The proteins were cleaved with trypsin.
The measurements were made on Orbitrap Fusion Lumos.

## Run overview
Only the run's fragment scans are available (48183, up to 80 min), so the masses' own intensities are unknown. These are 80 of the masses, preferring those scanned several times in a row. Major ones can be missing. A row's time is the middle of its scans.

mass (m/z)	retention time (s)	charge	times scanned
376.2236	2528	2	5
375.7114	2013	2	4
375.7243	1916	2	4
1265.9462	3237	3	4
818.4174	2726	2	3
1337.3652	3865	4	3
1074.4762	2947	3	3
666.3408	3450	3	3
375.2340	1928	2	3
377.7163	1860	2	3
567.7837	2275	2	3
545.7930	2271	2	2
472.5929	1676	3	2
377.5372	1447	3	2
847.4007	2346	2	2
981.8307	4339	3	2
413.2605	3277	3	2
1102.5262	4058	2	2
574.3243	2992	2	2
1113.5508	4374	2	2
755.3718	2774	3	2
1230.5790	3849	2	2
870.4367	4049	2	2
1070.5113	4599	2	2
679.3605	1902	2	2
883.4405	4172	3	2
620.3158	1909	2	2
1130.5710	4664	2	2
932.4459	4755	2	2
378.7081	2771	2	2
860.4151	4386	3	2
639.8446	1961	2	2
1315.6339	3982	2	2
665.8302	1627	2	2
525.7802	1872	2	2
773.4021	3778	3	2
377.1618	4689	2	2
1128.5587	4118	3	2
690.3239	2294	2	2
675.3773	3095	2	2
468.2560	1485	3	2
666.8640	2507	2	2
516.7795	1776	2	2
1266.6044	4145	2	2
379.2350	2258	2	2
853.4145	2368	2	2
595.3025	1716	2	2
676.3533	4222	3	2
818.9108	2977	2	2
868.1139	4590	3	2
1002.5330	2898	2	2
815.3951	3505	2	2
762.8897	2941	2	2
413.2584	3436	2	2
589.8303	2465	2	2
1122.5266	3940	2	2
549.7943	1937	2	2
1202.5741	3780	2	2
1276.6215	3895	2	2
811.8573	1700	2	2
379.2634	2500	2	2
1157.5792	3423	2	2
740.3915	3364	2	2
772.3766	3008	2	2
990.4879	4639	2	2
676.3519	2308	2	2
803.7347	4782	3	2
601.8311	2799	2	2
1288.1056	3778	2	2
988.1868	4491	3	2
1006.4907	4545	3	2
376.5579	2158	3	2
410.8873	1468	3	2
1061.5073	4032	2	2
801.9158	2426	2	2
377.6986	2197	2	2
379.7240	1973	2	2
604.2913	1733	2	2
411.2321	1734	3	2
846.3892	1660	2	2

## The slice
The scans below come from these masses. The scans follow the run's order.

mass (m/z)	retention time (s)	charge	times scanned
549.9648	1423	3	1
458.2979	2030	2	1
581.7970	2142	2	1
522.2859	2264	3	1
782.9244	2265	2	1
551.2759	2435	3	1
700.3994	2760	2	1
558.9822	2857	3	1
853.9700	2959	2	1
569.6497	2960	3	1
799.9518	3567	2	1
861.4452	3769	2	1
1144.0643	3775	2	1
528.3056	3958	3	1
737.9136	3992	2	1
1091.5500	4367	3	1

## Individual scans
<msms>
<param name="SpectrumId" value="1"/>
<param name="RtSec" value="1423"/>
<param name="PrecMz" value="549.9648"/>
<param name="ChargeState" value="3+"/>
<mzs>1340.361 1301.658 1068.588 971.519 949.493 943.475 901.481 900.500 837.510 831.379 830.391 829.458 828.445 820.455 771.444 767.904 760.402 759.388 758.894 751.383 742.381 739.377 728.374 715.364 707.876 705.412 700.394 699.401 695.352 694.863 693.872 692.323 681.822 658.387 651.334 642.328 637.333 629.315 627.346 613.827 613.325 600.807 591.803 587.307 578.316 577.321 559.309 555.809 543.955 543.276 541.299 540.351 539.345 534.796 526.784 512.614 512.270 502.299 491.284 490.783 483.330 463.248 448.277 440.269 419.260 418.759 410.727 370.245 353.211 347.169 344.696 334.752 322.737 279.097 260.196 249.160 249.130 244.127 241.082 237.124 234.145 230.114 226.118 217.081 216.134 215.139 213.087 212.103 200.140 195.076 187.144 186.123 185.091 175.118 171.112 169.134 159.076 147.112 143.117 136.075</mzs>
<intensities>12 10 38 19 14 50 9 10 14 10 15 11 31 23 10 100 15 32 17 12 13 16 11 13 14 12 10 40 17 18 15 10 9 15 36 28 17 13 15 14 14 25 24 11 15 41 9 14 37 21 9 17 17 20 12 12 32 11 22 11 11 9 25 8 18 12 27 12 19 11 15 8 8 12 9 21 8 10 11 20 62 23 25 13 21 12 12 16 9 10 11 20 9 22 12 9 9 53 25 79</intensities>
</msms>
Rank 1: GATYGKPANQGVNQLK as its M+2 isotope
Chance of being right: 99%
Annotation:
147.112  y1
260.196  y2
502.299  y4
658.387  y6
900.500  y8
971.519  y9
1068.588  y10
534.796  y10++
627.346  y12++
230.114  b3
370.245  y3-H2O
212.103  b3-H2O
728.374  b8-H2O
136.075  imm(Y)

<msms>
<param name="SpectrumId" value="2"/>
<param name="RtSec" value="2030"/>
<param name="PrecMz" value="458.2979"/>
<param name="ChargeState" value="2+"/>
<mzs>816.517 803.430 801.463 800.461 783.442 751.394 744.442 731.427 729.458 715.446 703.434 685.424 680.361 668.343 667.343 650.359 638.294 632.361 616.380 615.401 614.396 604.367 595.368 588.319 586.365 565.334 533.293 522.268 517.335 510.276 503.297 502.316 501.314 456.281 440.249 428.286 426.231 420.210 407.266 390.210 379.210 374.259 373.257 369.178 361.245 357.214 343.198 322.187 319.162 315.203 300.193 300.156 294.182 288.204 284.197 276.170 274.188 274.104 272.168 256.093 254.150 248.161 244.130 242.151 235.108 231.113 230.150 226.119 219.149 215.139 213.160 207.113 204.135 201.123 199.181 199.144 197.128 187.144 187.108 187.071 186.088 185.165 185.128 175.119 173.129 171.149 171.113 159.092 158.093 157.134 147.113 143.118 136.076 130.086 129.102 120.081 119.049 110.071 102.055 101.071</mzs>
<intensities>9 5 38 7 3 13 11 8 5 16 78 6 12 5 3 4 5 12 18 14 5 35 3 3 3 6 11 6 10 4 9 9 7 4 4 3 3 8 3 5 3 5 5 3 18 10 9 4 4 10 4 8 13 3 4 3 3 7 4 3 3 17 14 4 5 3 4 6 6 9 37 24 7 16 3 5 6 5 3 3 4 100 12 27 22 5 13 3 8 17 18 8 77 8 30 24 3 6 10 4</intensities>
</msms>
Rank 1: VIVSGVLTK
Chance of being right: 99%
Annotation:
147.113  y1
248.161  y2
361.245  y3
517.335  y5
604.367  y6
703.434  y7
816.517  y8
213.160  b2
456.281  b5
129.102  y1-H2O
130.086  y1-NH3
230.150  y2-H2O
685.424  y7-H2O
185.165  a2
428.286  a5
226.119  internal VSG-H2O
244.130  internal VSG
300.193  internal IVS
343.198  internal VSGV
357.214  internal IVSG

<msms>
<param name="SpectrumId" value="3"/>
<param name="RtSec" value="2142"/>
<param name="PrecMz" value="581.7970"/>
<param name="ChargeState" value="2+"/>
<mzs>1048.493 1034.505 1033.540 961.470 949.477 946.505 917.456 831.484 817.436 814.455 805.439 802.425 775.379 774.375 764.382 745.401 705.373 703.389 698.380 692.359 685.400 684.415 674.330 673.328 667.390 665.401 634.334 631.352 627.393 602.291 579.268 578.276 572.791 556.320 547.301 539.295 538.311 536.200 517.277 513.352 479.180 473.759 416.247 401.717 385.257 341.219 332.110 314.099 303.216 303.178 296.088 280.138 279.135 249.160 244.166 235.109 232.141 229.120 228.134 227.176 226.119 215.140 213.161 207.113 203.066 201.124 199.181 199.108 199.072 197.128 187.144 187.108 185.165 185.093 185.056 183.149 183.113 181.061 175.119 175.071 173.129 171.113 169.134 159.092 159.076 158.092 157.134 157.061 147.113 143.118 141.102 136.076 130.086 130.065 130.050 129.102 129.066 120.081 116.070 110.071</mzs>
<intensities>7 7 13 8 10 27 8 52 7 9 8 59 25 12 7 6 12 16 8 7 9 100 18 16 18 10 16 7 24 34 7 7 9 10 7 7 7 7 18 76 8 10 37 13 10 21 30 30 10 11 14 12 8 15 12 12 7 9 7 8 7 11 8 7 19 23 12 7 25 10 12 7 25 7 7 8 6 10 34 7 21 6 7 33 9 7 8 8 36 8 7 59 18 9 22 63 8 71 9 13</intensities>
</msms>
Rank 1: (ac)-SSDFGNPLRK
Chance of being right: 99%
Annotation:
147.113  y1
303.216  y2
513.352  y4
627.393  y5
684.415  y6
831.484  y7
416.247  y7++
946.505  y8
473.759  y8++
1033.540  y9
517.277  y9++
130.050  b1
332.110  b3
479.180  b4
536.200  b5
129.102  y1-H2O
130.086  y1-NH3
667.390  y6-NH3
814.455  y7-NH3
199.072  b2-H2O
314.099  b3-H2O
572.791  precursor-H2O++
120.081  imm(F)

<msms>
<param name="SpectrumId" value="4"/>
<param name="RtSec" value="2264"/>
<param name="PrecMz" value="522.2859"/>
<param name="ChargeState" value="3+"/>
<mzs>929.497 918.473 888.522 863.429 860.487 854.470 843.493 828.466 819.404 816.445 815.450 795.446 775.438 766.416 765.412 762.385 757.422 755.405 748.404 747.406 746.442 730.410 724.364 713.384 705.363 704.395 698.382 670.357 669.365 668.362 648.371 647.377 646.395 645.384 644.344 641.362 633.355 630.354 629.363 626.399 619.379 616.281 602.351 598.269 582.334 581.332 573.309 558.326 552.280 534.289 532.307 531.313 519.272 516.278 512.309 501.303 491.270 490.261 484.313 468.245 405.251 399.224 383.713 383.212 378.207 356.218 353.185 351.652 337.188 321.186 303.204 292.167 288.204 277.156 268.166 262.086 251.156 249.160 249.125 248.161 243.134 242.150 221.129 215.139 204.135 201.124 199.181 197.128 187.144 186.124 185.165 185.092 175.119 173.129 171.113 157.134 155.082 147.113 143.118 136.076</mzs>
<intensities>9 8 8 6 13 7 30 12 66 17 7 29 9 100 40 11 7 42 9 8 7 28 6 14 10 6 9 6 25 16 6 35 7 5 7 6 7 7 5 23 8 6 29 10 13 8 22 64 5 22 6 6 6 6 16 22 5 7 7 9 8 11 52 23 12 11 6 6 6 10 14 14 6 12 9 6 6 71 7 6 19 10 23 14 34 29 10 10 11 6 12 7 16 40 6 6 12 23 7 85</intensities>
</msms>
Rank 1: YKLEIVGGM(ox)GPTVGK
Chance of being right: 99%
Annotation:
147.113  y1
204.135  y2
303.204  y3
501.303  y5
251.156  y5++
558.326  y6
705.363  y7
353.185  y7++
762.385  y8
819.404  y9
918.473  y10
516.278  y11++
292.167  b2
405.251  b3
534.289  b4
647.377  b5
746.442  b6
860.487  b8
186.124  y2-H2O
242.150  y5-H2O++
641.362  y7-CH4SO
321.186  y7-CH4SO++
698.382  y8-CH4SO
755.405  y9-CH4SO
854.470  y10-CH4SO
629.363  b5-H2O
630.354  b5-NH3
619.379  a5
262.086  internal GGM(ox)
356.218  internal LEI
399.224  internal EIVG
484.313  internal KLEI
136.076  imm(Y)

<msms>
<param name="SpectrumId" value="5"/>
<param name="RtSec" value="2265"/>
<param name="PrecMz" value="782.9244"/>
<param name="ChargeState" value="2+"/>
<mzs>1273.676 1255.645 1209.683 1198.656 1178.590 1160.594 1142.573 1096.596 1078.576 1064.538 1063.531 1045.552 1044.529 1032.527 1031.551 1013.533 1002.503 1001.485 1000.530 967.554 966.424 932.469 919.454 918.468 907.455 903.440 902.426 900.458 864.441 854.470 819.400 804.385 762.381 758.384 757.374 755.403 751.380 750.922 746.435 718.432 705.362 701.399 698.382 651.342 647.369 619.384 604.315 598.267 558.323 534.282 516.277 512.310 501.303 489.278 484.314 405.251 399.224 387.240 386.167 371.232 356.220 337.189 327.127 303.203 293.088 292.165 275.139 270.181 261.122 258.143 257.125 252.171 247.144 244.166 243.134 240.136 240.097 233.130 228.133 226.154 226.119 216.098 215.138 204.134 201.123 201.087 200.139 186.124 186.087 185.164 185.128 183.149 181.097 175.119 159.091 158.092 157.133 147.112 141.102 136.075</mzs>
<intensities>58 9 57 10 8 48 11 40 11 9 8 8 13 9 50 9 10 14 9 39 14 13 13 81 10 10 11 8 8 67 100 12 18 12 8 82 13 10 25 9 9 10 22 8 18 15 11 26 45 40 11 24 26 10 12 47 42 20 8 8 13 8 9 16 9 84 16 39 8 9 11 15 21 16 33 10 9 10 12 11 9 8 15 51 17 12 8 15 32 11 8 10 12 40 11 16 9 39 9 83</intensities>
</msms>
The same neutral mass as scan 4, at another charge and at about the same time. Shared peaks include scan 4's y3, y5, y6, y7, y8, y9, y10 and y11++.
Rank 1: YKLEIVGGM(ox)GPTVGK
Chance of being right: 99%
Annotation:
147.112  y1
204.134  y2
303.203  y3
501.303  y5
558.323  y6
705.362  y7
762.381  y8
819.400  y9
918.468  y10
1031.551  y11
516.277  y11++
1160.594  y12
1273.676  y13
701.399  y14++
292.165  b2
405.251  b3
534.282  b4
647.369  b5
746.435  b6
1064.538  b10
186.124  y2-H2O
698.382  y8-CH4SO
755.403  y9-CH4SO
854.470  y10-CH4SO
900.458  y10-H2O
967.554  y11-CH4SO
1013.533  y11-H2O
1096.596  y12-CH4SO
1142.573  y12-H2O
1209.683  y13-CH4SO
275.139  b2-NH3
387.240  b3-H2O
619.384  a5
750.922  precursor-CH4SO++
201.123  internal TV
215.138  internal LE-CO
240.136  internal TVG-H2O
243.134  internal LE
258.143  internal TVG
270.181  internal IVG
356.220  internal LEI
399.224  internal EIVG
484.314  internal KLEI
136.075  imm(Y)

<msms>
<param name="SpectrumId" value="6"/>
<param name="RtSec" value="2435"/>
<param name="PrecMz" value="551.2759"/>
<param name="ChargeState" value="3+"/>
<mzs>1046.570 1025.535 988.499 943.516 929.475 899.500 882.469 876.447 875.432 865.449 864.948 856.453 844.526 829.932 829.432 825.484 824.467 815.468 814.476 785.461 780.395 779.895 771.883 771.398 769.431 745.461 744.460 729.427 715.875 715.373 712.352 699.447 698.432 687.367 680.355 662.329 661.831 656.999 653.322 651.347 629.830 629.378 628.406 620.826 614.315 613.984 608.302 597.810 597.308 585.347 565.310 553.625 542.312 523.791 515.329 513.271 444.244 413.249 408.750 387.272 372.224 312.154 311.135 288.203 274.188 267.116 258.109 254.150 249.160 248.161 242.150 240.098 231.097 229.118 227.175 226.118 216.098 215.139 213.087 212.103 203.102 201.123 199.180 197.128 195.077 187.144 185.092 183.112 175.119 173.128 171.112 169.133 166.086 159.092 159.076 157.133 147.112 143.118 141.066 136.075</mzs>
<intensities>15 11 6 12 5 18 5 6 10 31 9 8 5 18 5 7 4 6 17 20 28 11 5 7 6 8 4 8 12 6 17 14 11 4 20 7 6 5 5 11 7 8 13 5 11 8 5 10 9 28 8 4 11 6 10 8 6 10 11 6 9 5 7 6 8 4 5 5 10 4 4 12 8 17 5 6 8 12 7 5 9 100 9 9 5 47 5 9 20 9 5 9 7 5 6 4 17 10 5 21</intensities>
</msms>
Rank 1: DLTEM(ox)FNSLGRPQK
Chance of being right: 99%
Annotation:
147.112  y1
372.224  y3
585.347  y5
698.432  y6
785.461  y7
899.500  y8
1046.570  y9
523.791  y9++
597.308  y10++
661.831  y11++
712.352  y12++
229.118  b2
882.469  y8-NH3
565.310  y10-CH4SO++
629.830  y11-CH4SO++
653.322  y11-NH3++
680.355  y12-CH4SO++
312.154  b3-H2O
201.123  a2
597.810  y10++ 13C
662.329  y11++ 13C

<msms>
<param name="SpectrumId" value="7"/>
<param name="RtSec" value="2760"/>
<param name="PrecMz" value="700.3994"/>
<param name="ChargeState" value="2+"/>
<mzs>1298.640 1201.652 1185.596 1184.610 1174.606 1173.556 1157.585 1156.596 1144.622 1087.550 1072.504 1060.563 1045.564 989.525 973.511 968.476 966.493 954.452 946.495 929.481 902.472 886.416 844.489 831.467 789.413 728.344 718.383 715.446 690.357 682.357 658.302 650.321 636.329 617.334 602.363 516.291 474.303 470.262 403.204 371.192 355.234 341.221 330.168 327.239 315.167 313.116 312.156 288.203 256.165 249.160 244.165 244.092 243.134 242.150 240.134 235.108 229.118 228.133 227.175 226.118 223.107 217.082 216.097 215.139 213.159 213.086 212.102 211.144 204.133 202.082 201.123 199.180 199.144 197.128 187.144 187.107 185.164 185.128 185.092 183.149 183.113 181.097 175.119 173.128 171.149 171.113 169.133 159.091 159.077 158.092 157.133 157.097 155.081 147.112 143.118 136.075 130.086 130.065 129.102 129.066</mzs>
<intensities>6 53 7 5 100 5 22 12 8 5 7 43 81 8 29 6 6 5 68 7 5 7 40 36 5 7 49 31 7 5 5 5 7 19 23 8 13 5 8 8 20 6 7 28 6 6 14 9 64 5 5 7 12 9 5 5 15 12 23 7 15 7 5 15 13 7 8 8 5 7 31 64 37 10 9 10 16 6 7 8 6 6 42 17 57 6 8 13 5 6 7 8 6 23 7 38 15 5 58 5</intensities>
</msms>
Rank 1: VVGVVDITTLNNR
Chance of being right: 99%
Annotation:
175.119  y1
403.204  y3
516.291  y4
617.334  y5
718.383  y6
831.467  y7
946.495  y8
1045.564  y9
1144.622  y10
1201.652  y11
199.144  b2
256.165  b3
355.234  b4
158.092  y1-NH3
171.149  a2
327.239  a4
312.156  internal DIT-H2O
330.168  internal DIT
371.192  internal GVVD

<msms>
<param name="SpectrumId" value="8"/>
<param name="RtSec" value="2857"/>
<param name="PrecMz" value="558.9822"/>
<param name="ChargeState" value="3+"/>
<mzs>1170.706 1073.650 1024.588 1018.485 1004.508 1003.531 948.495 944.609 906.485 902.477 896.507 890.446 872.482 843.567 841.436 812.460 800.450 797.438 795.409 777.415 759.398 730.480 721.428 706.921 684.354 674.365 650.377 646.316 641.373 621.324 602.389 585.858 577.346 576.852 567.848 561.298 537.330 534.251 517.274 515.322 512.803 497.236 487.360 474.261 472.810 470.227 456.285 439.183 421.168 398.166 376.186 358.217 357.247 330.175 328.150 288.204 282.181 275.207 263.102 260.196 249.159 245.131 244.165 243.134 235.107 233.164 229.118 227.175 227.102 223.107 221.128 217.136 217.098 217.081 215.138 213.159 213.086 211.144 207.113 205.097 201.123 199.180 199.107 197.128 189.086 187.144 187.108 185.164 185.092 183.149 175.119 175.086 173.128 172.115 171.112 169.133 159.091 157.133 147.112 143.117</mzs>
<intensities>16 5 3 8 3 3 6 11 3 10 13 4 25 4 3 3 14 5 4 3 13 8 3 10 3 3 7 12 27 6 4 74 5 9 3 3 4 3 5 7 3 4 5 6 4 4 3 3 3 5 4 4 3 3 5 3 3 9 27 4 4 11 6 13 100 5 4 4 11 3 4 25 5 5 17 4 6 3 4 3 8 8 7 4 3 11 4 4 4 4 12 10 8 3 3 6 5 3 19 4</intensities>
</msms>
Rank 1: no reliable match

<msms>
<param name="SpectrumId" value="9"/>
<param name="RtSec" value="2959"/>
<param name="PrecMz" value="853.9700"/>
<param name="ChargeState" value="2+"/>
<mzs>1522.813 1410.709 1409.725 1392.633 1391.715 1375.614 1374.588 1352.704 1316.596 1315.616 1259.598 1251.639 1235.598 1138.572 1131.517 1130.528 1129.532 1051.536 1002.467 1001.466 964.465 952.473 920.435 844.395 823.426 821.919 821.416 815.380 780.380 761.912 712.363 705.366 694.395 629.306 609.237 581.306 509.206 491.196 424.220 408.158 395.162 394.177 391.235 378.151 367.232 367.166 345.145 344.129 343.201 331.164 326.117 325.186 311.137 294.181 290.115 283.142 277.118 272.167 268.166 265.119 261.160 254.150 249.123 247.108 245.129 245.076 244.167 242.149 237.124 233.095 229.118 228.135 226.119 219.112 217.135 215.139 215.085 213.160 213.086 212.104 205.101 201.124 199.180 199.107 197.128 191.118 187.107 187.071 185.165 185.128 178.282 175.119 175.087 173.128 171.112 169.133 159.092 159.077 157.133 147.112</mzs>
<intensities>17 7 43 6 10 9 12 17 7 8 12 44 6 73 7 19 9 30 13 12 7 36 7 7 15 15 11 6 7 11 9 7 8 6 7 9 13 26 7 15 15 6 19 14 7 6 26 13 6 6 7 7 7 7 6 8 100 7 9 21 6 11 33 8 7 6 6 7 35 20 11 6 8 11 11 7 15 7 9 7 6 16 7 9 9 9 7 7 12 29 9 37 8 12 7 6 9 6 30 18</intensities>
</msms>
Rank 1: AILGTLSVEEIYKDR
Chance of being right: 99%
Annotation:
175.119  y1
581.306  y4
694.395  y5
823.426  y6
952.473  y7
1051.536  y8
1138.572  y9
1251.639  y10
1352.704  y11
1409.725  y12
705.366  y12++
1522.813  y13
761.912  y13++
185.128  b2
1391.715  y12-H2O
157.133  a2

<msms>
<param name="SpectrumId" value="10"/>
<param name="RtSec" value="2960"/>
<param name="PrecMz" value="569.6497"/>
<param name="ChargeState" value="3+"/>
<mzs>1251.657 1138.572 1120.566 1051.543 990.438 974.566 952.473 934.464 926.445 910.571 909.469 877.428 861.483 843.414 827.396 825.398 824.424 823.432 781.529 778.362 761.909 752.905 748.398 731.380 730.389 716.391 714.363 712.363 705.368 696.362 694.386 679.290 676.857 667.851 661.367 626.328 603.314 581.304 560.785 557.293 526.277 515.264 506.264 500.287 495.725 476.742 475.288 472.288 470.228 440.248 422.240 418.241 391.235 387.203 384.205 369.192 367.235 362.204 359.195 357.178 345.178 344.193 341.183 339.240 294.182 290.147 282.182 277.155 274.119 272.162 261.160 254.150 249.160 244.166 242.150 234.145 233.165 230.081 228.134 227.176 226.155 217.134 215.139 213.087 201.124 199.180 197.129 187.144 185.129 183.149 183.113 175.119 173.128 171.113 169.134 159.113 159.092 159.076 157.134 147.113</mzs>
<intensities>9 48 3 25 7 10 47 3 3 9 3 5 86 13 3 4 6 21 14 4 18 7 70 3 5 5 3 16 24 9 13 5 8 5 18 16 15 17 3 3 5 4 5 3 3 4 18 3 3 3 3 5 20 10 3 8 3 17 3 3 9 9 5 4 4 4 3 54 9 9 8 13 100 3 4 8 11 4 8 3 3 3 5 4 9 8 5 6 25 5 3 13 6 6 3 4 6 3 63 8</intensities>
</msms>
Same neutral mass as scan 9, at another charge and at about the same time. The peaks in common include scan 9's y5, y6, y7, y8, y9, y10, y12++ and y13++.
Rank 1: AILGTLSVEEIYKDR
Chance of being right: 99%
Annotation:
175.119  y1
290.147  y2
418.241  y3
581.304  y4
694.386  y5
823.432  y6
952.473  y7
476.742  y7++
1051.543  y8
526.277  y8++
1138.572  y9
1251.657  y10
626.328  y10++
676.857  y11++
705.368  y12++
761.909  y13++
185.129  b2
934.464  y7-H2O
1120.566  y9-H2O
560.785  y9-H2O++
667.851  y11-H2O++
696.362  y12-H2O++
752.905  y13-H2O++
157.134  a2
254.150  internal LGT-H2O
272.162  internal LGT
359.195  internal GTLS

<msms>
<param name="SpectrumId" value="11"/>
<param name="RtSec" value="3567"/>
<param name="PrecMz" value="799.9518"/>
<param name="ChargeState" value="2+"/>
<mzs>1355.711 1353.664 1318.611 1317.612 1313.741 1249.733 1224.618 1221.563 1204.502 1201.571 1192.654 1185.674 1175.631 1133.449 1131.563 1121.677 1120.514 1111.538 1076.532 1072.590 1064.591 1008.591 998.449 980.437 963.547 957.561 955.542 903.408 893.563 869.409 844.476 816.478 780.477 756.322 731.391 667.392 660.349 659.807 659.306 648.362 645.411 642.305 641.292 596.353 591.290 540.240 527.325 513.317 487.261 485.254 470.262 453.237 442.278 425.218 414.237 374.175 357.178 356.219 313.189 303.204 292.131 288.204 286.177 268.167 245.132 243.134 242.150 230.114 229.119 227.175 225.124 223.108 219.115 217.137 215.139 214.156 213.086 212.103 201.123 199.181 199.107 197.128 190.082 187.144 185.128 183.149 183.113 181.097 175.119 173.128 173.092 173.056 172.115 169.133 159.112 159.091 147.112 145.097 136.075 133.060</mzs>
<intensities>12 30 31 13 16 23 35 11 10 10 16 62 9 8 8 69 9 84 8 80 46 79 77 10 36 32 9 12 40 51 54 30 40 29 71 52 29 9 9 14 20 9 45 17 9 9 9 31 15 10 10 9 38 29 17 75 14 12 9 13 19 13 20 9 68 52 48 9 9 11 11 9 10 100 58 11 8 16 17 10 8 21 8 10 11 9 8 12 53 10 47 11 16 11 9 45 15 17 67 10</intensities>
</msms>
Rank 1: TALQLDLLAM(ox)APGLR
Chance of being right: 99%
Annotation:
175.119  y1
288.204  y2
442.278  y4
513.317  y5
660.349  y6
731.391  y7
844.476  y8
957.561  y9
1072.590  y10
1185.674  y11
1313.741  y12
173.092  b2
286.177  b3
414.237  b4
527.325  b5
596.353  y6-CH4SO
667.392  y7-CH4SO
780.477  y8-CH4SO
893.563  y9-CH4SO
1008.591  y10-CH4SO
1121.677  y11-CH4SO
1249.733  y12-CH4SO
648.362  y12-H2O++
268.167  b3-H2O
145.097  a2
313.189  internal ALQ
357.178  internal QLD
470.262  internal LQLD

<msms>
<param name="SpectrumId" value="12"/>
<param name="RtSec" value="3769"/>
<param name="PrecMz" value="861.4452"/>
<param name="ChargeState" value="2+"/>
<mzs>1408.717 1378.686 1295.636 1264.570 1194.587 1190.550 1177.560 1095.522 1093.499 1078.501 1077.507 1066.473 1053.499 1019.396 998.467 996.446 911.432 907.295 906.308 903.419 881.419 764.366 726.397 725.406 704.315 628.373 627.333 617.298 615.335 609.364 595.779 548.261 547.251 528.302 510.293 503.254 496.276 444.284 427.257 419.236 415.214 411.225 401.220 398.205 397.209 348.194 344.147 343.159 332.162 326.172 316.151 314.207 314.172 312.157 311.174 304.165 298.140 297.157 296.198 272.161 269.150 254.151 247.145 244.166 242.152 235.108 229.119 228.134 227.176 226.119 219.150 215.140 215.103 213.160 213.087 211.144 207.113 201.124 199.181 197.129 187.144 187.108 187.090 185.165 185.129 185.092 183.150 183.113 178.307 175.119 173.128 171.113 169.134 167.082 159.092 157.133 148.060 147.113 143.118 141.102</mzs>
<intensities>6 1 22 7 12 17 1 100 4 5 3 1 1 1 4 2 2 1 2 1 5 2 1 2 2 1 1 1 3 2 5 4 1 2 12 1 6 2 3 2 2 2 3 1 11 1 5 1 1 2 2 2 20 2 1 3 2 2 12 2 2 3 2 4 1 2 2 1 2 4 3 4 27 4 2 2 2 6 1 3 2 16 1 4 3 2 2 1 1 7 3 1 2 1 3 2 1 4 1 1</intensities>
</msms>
Rank 1: DVVITVPSFFNQAER
Chance of being right: 99%
Annotation:
175.119  y1
304.165  y2
503.254  y4
617.298  y5
764.366  y6
911.432  y7
998.467  y8
1095.522  y9
548.261  y9++
1194.587  y10
1295.636  y11
1408.717  y12
215.103  b2
314.172  b3
427.257  b4
528.302  b5
1077.507  y9-H2O
1078.501  y9-NH3
1177.560  y10-NH3
510.293  b5-H2O
609.364  b6-H2O
187.108  a2
167.082  internal PS-H2O
169.134  internal VP-CO
173.128  internal TV-CO
183.113  internal TV-H2O
185.092  internal PS
185.165  internal VI-CO
187.144  internal IT-CO
197.129  internal VP
201.124  internal TV
207.113  internal SF-CO
213.160  internal VI
215.140  internal IT
235.108  internal SF
296.198  internal VIT-H2O
314.207  internal VIT
332.162  internal PSF

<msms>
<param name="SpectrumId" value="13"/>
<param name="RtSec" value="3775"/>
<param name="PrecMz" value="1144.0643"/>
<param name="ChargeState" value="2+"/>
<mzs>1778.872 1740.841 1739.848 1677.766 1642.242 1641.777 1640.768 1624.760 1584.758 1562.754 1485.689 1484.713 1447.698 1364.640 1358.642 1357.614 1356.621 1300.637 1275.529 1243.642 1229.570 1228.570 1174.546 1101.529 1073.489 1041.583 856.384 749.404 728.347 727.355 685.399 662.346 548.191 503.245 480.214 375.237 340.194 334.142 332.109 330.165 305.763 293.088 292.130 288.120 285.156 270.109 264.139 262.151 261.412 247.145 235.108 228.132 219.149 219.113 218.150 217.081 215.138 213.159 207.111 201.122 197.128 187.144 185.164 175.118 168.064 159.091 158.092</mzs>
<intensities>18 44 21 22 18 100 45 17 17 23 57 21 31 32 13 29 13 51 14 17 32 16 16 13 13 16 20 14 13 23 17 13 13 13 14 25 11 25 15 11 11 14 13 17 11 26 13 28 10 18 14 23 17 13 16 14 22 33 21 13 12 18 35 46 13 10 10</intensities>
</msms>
Rank 1: FANTLVGVQQEMLEFNQYR
Chance of being right: 99%
Annotation:
175.118  y1
727.355  y5
856.384  y6
1229.570  y9
1357.614  y10
1485.689  y11
1584.758  y12
1641.777  y13
1740.841  y14
219.113  b2
158.092  y1-NH3
1624.760  y13-NH3
1300.637  b12-H2O
285.156  internal GVQ

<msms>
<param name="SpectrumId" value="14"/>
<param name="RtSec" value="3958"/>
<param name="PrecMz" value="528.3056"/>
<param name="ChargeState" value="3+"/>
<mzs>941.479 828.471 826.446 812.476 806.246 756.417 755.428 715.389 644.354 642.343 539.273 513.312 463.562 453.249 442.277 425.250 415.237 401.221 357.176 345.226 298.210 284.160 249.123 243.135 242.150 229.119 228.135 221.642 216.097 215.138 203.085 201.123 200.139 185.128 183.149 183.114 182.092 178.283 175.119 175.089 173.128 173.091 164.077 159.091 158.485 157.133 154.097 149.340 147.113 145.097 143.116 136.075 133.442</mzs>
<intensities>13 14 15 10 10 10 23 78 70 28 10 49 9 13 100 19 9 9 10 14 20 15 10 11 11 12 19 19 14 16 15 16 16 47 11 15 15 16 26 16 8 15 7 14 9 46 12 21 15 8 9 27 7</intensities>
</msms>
Compared with scan 11, this peptide measures about 15.99 Da lighter. The peaks in common include that scan's b2, y1, y4 and y5. Shifted by that mass: scan 11's y6 to 644.354, y7 to 715.389, y8 to 828.471.
Rank 1: TALQLDLLAMAPGLR
Chance of being right: 99%
Annotation:
175.119  y1
345.226  y3
442.277  y4
221.642  y4++
513.312  y5
644.354  y6
715.389  y7
828.471  y8
173.091  b2
642.343  b6
755.428  b7
425.250  y4-NH3
145.097  a2
157.133  internal AL-CO
175.089  internal AM-CO
185.128  internal AL
201.123  internal LD-CO
203.085  internal AM
229.119  internal LD
242.150  internal LQ
298.210  internal LLA
357.176  internal QLD

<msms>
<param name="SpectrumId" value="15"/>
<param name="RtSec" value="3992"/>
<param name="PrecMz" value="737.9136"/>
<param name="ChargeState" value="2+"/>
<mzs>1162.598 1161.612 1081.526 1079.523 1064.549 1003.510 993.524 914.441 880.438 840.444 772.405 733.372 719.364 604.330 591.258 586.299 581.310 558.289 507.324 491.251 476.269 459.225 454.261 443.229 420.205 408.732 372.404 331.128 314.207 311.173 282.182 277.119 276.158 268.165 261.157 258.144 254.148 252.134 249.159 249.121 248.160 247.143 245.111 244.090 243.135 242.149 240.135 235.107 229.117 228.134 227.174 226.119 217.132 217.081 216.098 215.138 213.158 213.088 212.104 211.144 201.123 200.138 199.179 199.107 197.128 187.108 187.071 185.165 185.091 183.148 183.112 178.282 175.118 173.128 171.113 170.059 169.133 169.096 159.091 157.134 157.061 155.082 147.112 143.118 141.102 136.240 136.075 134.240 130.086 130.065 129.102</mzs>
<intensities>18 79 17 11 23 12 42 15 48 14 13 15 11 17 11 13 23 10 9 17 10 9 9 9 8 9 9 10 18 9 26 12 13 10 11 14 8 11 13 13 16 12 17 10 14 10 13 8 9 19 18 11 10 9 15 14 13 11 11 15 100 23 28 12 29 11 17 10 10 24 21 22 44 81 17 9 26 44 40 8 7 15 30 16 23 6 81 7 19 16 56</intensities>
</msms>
Rank 1: SLLPAIFELAGDTK
Chance of being right: 99%
Annotation:
147.112  y1
248.160  y2
420.205  y4
604.330  y6
733.372  y7
880.438  y8
993.524  y9
1161.612  y11
581.310  y11++
201.123  b2
314.207  b3
129.102  y1-H2O
130.086  y1-NH3
183.112  b2-H2O
173.128  a2
242.149  internal LAG
244.090  internal AGD
282.182  internal LPA
558.289  internal PAIFE

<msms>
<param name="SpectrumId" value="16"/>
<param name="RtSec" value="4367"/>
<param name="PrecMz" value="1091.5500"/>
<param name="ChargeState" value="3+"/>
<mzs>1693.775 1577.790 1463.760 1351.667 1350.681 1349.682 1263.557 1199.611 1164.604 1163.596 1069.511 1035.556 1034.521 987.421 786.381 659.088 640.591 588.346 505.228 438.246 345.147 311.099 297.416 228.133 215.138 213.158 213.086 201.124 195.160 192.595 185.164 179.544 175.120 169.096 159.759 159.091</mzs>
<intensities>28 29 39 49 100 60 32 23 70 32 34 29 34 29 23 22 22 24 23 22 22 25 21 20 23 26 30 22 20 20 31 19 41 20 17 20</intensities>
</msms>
Rank 1: no confident match

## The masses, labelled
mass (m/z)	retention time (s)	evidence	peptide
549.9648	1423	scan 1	GATYGKPANQGVNQLK as its M+2 isotope
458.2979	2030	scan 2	VIVSGVLTK
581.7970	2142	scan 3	(ac)-SSDFGNPLRK
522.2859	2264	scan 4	YKLEIVGGM(ox)GPTVGK
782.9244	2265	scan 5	YKLEIVGGM(ox)GPTVGK
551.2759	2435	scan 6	DLTEM(ox)FNSLGRPQK
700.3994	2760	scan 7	VVGVVDITTLNNR
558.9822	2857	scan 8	not assigned
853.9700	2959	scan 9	AILGTLSVEEIYKDR
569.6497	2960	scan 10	AILGTLSVEEIYKDR
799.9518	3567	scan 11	TALQLDLLAM(ox)APGLR
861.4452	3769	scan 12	DVVITVPSFFNQAER
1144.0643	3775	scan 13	FANTLVGVQQEMLEFNQYR
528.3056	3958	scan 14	TALQLDLLAMAPGLR
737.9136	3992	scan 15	SLLPAIFELAGDTK
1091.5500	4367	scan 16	not assigned